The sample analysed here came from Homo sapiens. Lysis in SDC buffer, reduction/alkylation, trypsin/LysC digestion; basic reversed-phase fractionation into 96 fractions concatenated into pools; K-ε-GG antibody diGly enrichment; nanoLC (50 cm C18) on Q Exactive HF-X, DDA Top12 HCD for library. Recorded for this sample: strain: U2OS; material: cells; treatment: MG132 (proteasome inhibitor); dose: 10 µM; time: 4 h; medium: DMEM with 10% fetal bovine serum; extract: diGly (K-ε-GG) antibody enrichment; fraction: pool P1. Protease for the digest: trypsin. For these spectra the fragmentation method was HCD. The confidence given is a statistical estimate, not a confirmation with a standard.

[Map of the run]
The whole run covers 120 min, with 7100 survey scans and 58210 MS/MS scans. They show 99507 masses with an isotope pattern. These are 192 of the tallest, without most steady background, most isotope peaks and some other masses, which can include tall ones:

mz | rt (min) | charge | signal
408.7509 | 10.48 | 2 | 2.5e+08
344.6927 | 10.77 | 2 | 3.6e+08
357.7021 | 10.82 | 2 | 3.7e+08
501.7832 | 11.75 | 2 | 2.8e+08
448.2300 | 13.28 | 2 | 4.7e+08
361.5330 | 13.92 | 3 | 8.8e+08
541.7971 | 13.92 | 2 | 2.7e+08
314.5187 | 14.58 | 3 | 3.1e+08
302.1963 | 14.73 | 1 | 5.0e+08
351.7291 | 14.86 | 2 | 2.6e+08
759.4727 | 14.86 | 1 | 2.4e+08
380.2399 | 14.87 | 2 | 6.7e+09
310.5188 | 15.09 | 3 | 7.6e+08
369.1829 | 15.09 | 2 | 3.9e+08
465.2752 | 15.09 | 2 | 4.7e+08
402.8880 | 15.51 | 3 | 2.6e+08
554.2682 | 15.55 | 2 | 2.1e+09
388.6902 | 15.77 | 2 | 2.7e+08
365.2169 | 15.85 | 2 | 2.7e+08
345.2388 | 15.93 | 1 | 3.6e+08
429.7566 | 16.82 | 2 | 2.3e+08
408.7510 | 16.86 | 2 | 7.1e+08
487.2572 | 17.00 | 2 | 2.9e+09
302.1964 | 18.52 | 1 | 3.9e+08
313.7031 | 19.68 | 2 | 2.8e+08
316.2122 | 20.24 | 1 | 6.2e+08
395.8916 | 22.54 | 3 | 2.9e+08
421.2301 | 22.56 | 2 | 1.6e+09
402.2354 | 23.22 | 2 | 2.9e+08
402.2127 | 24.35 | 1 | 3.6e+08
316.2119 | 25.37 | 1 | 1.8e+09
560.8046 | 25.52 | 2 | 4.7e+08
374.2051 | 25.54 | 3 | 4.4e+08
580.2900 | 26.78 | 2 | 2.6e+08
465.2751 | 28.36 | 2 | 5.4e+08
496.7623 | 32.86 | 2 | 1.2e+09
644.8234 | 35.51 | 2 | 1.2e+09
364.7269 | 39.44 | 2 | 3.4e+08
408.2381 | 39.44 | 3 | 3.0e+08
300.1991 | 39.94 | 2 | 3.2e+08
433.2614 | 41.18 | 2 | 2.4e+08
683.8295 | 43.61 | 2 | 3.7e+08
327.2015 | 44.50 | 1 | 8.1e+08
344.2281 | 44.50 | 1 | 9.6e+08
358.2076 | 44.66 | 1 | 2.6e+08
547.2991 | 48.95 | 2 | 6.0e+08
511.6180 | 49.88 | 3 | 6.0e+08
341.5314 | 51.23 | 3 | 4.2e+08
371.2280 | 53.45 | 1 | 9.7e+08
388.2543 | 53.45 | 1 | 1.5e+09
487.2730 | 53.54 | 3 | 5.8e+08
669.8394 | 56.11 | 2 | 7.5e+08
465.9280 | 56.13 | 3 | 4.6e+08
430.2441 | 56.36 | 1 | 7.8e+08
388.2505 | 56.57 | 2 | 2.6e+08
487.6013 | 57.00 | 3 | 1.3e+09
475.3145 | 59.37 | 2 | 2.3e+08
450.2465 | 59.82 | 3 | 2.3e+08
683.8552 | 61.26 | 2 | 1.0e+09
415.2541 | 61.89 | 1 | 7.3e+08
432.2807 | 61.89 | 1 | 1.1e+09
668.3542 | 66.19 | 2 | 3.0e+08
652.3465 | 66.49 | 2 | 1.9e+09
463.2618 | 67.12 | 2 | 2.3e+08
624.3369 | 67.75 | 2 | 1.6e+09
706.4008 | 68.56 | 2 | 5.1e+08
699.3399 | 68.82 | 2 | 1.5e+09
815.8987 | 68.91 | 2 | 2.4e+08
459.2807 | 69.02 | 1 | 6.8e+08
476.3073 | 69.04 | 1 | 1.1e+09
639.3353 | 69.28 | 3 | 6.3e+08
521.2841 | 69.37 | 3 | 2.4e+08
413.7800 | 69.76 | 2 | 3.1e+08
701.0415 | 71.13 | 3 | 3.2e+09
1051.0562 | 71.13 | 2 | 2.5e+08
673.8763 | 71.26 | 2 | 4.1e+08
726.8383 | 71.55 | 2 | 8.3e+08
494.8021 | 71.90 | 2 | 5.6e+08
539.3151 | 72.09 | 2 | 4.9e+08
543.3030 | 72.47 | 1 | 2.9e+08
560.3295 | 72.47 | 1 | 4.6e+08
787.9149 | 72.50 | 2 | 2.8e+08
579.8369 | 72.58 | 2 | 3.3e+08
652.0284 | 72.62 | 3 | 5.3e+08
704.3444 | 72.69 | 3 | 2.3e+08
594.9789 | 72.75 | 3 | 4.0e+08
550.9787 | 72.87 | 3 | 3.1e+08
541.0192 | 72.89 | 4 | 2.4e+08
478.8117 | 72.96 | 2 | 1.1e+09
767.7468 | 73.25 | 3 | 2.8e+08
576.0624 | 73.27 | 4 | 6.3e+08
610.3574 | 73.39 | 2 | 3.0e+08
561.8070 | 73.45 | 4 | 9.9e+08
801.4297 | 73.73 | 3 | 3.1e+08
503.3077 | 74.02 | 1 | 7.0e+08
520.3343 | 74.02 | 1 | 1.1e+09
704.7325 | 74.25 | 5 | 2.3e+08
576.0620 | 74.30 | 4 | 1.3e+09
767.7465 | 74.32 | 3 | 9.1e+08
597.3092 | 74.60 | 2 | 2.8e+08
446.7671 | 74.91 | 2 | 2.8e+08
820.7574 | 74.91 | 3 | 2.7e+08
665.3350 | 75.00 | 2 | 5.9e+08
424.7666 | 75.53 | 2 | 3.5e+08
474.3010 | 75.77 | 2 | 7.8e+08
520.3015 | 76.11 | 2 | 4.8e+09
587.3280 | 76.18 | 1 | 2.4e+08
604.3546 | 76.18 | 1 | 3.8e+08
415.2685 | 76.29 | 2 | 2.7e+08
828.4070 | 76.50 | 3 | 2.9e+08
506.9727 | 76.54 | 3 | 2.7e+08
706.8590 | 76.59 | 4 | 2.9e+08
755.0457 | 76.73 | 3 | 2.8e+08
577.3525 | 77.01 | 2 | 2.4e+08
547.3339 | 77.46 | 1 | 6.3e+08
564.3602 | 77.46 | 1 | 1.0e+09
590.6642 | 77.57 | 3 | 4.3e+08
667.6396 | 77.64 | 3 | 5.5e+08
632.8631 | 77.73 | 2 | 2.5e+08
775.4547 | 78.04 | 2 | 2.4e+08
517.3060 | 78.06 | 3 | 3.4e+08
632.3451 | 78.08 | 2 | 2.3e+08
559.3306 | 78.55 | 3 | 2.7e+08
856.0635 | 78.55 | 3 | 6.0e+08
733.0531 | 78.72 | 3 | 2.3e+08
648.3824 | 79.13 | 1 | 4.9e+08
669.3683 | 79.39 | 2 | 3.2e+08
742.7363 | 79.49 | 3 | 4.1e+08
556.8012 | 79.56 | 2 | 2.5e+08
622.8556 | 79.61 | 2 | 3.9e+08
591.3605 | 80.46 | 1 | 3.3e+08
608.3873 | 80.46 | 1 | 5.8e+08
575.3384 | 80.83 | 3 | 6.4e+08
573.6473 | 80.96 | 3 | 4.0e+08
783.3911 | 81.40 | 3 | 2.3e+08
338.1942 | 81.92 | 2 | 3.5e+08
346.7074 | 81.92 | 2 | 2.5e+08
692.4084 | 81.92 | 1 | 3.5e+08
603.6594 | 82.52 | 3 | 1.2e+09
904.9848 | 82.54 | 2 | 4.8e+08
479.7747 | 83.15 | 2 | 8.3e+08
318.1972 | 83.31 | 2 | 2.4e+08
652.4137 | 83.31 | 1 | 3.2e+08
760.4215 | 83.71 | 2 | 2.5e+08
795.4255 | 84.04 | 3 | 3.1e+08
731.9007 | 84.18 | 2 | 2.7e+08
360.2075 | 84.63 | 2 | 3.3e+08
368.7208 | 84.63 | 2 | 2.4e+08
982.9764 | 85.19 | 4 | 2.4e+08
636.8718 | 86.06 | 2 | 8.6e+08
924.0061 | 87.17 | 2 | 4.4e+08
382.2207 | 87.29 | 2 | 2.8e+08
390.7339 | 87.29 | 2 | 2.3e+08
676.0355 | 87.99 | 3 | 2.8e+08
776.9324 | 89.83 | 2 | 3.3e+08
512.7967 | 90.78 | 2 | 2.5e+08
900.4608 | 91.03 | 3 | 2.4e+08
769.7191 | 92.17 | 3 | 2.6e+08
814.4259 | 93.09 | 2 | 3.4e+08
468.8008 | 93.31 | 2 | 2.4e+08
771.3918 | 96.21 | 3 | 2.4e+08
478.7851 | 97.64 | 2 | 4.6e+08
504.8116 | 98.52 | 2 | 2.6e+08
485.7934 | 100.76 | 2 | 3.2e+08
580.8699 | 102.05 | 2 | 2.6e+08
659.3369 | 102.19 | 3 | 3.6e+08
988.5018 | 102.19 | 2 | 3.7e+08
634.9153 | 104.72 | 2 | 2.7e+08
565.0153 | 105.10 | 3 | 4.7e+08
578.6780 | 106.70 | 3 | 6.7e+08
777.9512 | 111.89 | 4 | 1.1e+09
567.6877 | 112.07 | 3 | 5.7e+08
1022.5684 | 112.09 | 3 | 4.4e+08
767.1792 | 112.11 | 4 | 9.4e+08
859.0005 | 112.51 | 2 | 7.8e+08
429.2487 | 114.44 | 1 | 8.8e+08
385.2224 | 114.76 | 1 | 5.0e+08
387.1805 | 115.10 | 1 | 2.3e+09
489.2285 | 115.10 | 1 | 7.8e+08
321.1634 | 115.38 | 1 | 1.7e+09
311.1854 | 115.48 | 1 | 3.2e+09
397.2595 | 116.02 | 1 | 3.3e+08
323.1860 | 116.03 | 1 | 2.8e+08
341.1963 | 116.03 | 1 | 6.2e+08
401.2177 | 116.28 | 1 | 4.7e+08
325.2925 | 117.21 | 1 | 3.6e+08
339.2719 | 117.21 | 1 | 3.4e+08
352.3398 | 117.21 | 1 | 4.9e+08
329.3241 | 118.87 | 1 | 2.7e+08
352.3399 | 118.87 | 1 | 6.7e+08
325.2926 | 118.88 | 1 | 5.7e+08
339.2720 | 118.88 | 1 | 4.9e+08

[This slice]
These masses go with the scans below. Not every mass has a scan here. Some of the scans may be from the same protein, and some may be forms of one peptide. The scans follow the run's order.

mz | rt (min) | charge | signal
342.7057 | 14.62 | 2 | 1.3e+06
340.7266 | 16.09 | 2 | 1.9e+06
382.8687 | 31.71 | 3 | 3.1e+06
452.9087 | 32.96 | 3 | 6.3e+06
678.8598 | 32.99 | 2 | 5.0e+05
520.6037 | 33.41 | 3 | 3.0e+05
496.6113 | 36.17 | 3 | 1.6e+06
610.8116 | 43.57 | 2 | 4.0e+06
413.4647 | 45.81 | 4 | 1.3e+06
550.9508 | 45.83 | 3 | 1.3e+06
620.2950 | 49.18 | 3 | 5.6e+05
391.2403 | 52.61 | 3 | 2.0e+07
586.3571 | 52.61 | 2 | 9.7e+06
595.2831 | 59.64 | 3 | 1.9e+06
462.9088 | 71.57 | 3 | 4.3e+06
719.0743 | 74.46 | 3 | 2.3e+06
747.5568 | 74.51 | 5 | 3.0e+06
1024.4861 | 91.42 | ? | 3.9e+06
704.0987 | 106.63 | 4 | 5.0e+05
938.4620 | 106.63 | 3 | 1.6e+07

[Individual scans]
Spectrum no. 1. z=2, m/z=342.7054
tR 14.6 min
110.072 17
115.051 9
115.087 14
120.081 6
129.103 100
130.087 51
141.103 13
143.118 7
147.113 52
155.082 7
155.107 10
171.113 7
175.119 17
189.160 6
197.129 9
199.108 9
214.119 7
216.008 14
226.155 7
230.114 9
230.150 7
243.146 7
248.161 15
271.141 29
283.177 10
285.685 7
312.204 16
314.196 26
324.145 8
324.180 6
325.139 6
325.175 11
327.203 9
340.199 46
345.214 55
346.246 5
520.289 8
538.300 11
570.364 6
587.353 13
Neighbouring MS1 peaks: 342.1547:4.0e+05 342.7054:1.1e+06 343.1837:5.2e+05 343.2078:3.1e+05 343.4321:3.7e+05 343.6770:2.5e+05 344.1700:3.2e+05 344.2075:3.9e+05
Peaks accounted for: y1 147.113, b2 230.150, b3 327.203, b6 538.300, y1-18 129.103, y1-17 130.087, y3-18 283.177, y4-18 340.199, b6-18 520.289
Proposed sequence: KTPGPGK
How sure: doubtful, 20%
Next best: PGPKASK, doubtful, 15%

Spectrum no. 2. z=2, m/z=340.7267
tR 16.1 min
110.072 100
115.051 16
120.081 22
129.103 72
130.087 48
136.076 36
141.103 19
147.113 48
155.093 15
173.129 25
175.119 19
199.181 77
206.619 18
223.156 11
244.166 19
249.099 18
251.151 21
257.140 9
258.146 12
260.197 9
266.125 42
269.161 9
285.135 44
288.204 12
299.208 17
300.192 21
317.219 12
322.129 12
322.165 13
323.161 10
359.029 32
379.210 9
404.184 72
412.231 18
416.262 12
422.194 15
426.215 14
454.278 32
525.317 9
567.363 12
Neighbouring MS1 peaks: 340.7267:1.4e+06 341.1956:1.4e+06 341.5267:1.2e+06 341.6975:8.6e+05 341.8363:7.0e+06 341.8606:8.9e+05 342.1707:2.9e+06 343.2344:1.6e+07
Peaks accounted for: nothing assigned
Proposed sequence: no confident match

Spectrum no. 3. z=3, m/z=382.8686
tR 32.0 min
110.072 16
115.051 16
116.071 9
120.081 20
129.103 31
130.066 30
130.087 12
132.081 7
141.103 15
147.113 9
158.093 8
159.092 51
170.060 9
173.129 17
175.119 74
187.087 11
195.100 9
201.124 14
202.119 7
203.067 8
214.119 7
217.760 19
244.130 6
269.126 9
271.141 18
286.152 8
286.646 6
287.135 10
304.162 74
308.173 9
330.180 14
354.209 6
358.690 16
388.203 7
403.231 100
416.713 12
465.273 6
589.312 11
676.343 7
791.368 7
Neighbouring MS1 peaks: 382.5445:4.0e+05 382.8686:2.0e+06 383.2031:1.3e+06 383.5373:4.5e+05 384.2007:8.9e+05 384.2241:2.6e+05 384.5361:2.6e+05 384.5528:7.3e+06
Peaks accounted for: y1 175.119, y2 304.162, y3 403.231, y3^2+ 202.119, y4 589.312, y5 676.343, b2 244.130, y1-17 158.093, y2-18 286.152, y2-17 287.135, y4-17^2+ 286.646, W immonium 159.092
Proposed sequence: KDINSWVER
How sure: fairly confident, 95%

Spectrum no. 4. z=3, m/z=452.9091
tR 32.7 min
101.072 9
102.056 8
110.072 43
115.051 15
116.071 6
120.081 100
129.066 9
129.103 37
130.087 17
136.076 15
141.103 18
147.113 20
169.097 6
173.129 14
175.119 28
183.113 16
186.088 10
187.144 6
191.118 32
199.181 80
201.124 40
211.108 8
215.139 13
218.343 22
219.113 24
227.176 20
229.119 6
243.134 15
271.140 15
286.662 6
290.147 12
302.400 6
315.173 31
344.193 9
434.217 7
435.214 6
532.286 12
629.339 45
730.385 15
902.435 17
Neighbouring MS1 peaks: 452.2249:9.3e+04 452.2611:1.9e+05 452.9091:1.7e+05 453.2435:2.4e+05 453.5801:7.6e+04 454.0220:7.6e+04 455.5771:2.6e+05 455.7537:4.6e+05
Peaks accounted for: y1 175.119, y2 290.147, y3 532.286, y4 629.339, y4^2+ 315.173, y5 730.385, y7 902.435, b2 227.176, a2 199.181, E immonium 102.056
Proposed sequence: IIEVGDTPK(gg)DR
How sure: confident, 99%

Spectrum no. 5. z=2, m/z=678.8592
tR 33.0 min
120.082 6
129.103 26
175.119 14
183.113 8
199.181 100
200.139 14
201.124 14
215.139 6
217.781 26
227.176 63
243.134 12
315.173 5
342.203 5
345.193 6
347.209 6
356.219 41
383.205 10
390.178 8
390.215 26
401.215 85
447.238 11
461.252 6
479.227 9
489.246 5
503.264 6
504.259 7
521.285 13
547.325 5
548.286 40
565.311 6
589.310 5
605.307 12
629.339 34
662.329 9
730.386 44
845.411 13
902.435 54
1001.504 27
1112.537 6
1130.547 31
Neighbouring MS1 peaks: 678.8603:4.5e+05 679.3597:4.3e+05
The same neutral mass as scan 4, in a different charge state and at about the same time. Shared peaks include scan 4's b2, y1, y4, y5 and y7.
Peaks accounted for: y1 175.119, y4 629.339, y5 730.386, y6 845.411, y7 902.435, y8 1001.504, y9 1130.547, b2 227.176, b3 356.219, y9-18 1112.537, a2 199.181, IE-28 internal 215.139, IE internal 243.134, IEV internal 342.203
Proposed sequence: IIEVGDTPK(gg)DR
How sure: confident, 99%

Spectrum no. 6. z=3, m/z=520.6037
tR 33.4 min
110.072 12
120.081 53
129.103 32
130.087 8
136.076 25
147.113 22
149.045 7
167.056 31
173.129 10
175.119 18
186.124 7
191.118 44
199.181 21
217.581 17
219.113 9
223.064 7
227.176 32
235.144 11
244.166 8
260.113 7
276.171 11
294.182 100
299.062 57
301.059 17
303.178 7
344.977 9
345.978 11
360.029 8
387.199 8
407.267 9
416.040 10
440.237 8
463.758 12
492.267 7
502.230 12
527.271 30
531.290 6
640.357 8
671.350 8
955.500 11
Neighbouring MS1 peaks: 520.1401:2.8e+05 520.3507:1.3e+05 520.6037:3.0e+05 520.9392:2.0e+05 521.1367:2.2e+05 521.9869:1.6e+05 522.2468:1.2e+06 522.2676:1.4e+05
Peaks accounted for: y1 175.119, y2 303.178, y3 440.237, y4 527.271, y5 640.357, y8 955.500, y11^2+ 671.350, b2 219.113, a2 191.118, SGK(gg) internal 387.199, GK(gg)SD internal 502.230, H immonium 110.072, F immonium 120.081
Proposed sequence: AFSGK(gg)SDLISHQR
How sure: confident, 99%

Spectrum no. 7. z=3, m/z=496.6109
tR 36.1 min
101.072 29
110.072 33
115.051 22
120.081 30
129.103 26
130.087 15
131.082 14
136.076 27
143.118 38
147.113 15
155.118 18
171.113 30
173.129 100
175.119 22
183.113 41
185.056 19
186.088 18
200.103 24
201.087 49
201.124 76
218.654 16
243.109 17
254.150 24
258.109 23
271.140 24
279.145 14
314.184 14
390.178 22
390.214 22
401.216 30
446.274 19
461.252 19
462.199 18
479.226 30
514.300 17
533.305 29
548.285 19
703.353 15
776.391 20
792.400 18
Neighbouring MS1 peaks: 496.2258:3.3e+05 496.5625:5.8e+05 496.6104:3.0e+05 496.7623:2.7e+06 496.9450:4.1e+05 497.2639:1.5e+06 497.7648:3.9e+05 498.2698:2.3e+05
Peaks accounted for: y1 175.119, y4 446.274, y5 533.305, y7 776.391, b2 171.113, a2 143.118
Proposed sequence: VAVK(gg)TVNESASLR
How sure: fairly confident, 90%

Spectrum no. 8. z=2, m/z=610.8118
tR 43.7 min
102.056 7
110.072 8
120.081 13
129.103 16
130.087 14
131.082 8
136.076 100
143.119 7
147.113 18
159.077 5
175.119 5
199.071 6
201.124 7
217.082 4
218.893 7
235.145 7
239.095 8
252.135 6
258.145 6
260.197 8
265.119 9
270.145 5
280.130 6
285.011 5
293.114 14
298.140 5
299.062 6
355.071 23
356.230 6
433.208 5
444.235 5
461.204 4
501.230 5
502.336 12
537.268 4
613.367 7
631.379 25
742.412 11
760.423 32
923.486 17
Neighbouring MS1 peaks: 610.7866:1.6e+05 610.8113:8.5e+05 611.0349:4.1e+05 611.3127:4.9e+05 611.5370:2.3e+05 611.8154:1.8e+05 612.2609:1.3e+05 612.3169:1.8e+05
Peaks accounted for: y1 147.113, y2 260.197, y3 502.336, y4 631.379, y5 760.423, y6 923.486, b2 199.071, b3 298.140, b4 461.204, y1-18 129.103, y1-17 130.087, y4-18 613.367, y5-18 742.412, b3-18 280.130, a3 270.145, a4 433.208, YE-28 internal 265.119, YE internal 293.114, K(gg)L internal 356.230, EEK(gg) internal 501.230, E immonium 102.056, Y immonium 136.076
Proposed sequence: (pyro)-QSVYEEK(gg)LK
How sure: confident, 99%

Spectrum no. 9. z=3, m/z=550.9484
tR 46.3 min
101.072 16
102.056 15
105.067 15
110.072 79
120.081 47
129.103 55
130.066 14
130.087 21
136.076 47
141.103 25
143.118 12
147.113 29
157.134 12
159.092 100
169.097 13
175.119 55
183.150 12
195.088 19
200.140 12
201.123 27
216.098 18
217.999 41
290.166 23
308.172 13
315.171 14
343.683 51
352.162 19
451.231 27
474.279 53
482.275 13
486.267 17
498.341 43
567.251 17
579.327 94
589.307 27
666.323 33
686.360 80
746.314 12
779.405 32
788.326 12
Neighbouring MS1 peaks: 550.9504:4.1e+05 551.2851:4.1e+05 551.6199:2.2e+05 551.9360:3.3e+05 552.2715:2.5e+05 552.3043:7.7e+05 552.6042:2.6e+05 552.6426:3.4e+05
Peaks accounted for: y1 175.119, y3 474.279, y4 589.307, y5 686.360, y5^2+ 343.683, b2 216.098, b5 567.251, b6 666.323, b7 779.405, VDH internal 352.162, VDHV internal 451.231, Q immonium 101.072, H immonium 110.072, W immonium 159.092
Proposed sequence: SQVDHVIWPDGK(gg)R
How sure: confident, 99%

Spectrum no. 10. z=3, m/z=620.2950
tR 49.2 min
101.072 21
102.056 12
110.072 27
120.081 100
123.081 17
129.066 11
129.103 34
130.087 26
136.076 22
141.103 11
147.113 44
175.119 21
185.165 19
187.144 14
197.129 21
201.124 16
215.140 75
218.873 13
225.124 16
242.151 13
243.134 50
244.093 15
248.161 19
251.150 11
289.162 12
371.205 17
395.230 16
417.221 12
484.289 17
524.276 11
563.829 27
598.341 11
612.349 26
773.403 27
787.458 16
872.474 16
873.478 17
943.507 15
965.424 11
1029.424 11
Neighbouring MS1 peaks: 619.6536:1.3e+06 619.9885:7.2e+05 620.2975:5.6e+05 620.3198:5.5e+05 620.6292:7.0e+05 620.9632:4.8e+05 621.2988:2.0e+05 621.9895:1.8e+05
Peaks accounted for: y1 147.113, y2 248.161, y3 395.230, y4 524.276, y8 1029.424, b2 371.205, b3 484.289, b4 612.349, y1-18 129.103, y1-17 130.087, y8-64 965.424, Q immonium 101.072, E immonium 102.056, F immonium 120.081
Proposed sequence: K(gg)QIQFADDM(ox)QEFTK
How sure: confident, 99%

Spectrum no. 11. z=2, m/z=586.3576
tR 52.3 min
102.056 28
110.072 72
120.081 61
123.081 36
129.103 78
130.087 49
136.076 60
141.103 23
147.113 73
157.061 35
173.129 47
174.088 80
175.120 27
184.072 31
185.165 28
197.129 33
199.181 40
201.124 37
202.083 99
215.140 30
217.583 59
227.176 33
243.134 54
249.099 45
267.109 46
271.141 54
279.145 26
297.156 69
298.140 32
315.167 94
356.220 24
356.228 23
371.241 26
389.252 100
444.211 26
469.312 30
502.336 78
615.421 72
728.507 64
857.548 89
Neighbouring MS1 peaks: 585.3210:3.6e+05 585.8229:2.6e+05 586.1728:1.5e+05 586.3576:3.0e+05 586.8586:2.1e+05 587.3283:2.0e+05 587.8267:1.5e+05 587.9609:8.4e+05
Peaks accounted for: y1 147.113, y2 389.252, y3 502.336, y4 615.421, y5 728.507, y6 857.548, b2 202.083, b3 315.167, b4 444.211, y1-18 129.103, y1-17 130.087, y2-18 371.241, b2-18 184.072, b3-18 297.156, b3-17 298.140, a2 174.088, SI-28 internal 173.129, II-28 internal 199.181, SI internal 201.124, IE-28 internal 215.140, II internal 227.176, IE internal 243.134, IEI internal 356.220, IK(gg) internal 356.228, IIK(gg) internal 469.312, E immonium 102.056
Proposed sequence: NSIEIIIK(gg)K
How sure: confident, 99%

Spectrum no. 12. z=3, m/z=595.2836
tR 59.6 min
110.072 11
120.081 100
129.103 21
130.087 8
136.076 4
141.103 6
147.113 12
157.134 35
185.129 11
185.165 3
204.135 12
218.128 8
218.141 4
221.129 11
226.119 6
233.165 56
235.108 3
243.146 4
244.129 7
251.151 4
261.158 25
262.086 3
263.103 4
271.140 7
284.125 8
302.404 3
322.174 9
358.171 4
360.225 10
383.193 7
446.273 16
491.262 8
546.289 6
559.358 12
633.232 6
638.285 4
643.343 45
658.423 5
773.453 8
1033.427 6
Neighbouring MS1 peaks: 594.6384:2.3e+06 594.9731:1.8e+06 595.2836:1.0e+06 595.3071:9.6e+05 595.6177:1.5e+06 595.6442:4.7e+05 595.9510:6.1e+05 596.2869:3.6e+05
Peaks accounted for: y1 147.113, y3 360.225, y5 546.289, y6 643.343, y6^2+ 322.174, y9 1033.427, y10^2+ 638.285, b2 261.158, y1-18 129.103, y1-17 130.087, y2-18 243.146, y2-17 244.129, b4-18 491.262, a2 233.165, PGE internal 284.125, K(gg)D internal 358.171, PGEV internal 383.193, K(gg)DC(cam)D internal 633.232, F immonium 120.081
Proposed sequence: FLTFK(gg)DC(cam)DPGEVNK
How sure: confident, 99%

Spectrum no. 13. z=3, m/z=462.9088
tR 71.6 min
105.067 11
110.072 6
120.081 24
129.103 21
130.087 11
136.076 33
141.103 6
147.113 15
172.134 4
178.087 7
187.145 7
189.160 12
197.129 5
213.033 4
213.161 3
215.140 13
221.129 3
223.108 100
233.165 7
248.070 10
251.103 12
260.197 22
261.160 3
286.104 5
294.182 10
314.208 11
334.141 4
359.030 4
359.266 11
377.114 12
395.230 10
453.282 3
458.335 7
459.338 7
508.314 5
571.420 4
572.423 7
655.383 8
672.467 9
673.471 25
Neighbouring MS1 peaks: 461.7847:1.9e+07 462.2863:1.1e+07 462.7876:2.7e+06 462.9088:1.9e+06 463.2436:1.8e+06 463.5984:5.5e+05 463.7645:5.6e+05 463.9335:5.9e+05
Peaks accounted for: y1 147.113, y2 294.182, y3 395.230, y4 508.314, y5 655.383, b2 248.070, b3 377.114, y1-18 129.103, y1-17 130.087, F immonium 120.081
Proposed sequence: SC(cam)EIK(gg)FLTFK
How sure: confident, 99%

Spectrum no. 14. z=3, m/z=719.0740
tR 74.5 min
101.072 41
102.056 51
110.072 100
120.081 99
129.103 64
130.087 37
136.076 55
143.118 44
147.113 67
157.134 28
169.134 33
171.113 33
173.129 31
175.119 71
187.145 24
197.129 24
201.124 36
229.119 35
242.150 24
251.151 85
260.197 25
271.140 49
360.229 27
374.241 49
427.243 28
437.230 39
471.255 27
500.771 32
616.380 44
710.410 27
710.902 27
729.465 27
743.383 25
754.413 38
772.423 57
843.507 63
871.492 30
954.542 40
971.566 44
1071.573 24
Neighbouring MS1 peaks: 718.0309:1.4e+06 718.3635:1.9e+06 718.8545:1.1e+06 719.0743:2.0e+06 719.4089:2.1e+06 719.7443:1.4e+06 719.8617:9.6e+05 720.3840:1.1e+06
Peaks accounted for: y1 147.113, y2 260.197, y3 374.241, y4 616.380, y5 729.465, y6 843.507, y7 971.566, b3 471.255, b6 772.423, b7 871.492, b8^2+ 500.771, b9 1071.573, y1-18 129.103, y1-17 130.087, y7-17 954.542, b6-18 754.413, b7-18^2+ 427.243, Q immonium 101.072, E immonium 102.056
Proposed sequence: IK(gg)DLSTVEALQNLK(gg)NLK
How sure: leaning, 70%

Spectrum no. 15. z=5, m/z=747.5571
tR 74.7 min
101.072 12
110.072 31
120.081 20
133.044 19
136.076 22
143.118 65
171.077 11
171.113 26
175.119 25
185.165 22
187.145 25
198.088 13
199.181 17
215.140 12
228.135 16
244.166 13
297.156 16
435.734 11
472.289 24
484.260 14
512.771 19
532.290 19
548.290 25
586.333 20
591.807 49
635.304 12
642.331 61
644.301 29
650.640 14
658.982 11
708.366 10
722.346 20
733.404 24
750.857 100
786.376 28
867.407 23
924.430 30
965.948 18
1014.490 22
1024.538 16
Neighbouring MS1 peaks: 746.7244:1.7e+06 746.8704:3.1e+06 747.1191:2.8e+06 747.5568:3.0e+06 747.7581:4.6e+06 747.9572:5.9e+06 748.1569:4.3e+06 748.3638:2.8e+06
Peaks accounted for: nothing assigned
Proposed sequence: unknown

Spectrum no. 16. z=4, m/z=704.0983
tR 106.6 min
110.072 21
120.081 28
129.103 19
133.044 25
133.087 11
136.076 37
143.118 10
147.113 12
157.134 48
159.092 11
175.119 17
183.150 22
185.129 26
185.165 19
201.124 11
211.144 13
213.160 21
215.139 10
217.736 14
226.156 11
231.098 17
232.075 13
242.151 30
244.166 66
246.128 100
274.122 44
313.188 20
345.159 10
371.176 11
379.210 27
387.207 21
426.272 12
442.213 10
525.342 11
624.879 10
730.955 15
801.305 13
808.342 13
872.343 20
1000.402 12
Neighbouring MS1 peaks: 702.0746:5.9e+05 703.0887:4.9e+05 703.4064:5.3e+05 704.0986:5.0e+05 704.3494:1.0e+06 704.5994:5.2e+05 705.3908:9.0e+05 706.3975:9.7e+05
Peaks accounted for: y1 175.119, y3 379.210, y6 801.305, y7 872.343, y8 1000.402, b2 185.129, b3 242.151, b4 313.188, b5 426.272, b6 525.342, y7-64 808.342, a2 157.134, IC(cam)A internal 345.159, PIC(cam) internal 371.176, PIC(cam)A internal 442.213, F immonium 120.081, C(cam) immonium 133.044, Y immonium 136.076
Proposed sequence: ALGAIVYITEIDPIC(cam)ALQAC(cam)M(ox)DGFR
How sure: fairly confident, 90%

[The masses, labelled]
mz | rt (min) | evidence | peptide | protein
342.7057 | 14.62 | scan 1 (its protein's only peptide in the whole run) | KTPGPGK (only a guess) | SLC4A1AP, if the peptide is right (rests on one peptide)
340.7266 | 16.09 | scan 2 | unknown | -
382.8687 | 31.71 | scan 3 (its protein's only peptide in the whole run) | KDINSWVER | SERPINB10 (rests on one peptide)
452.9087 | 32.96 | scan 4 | IIEVGDTPK(gg)DR | SEC61A1 (or a close relative)
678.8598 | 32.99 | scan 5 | IIEVGDTPK(gg)DR | SEC61A1 (or a close relative)
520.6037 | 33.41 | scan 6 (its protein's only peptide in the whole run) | AFSGK(gg)SDLISHQR | ZNF322 (rests on one peptide)
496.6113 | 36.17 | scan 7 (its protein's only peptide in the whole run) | VAVK(gg)TVNESASLR | INSR (rests on one peptide)
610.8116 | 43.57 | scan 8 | (pyro)-QSVYEEK(gg)LK | EIF3A
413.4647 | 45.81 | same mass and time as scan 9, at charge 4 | SQVDHVIWPDGK(gg)R | AHCYL1 (or a close relative)
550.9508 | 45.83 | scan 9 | SQVDHVIWPDGK(gg)R | AHCYL1 (or a close relative)
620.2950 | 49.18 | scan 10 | K(gg)QIQFADDM(ox)QEFTK | AHCYL1
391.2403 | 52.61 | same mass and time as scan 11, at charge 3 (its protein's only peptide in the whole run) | NSIEIIIK(gg)K | ADGRV1 (rests on one peptide)
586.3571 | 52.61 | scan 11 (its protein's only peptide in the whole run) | NSIEIIIK(gg)K | ADGRV1 (rests on one peptide)
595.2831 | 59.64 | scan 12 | FLTFK(gg)DC(cam)DPGEVNK | MRPL39
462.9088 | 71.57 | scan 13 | SC(cam)EIK(gg)FLTFK | MRPL39
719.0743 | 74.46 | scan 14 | IK(gg)DLSTVEALQNLK(gg)NLK (uncertain) | ANP32E, if the peptide is right
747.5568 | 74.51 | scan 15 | unknown | -
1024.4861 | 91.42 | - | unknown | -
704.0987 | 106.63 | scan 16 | ALGAIVYITEIDPIC(cam)ALQAC(cam)M(ox)DGFR | AHCYL1
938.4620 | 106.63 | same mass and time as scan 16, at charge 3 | ALGAIVYITEIDPIC(cam)ALQAC(cam)M(ox)DGFR | AHCYL1

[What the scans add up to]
- Scans 9, 10 and 16: 3 peptides of S-adenosylhomocysteine hydrolase-like protein 1 (AHCYL1, O43865). These scans cover residues 40-53, 332-356 and 421-433 of its 530 residues. 1 of the peptides could also come from a close relative.
- Scans 12 and 13: 2 peptides of Large ribosomal subunit protein mL39 (MRPL39, Q9NYK5). These scans cover residues 122-140 of its 338 residues.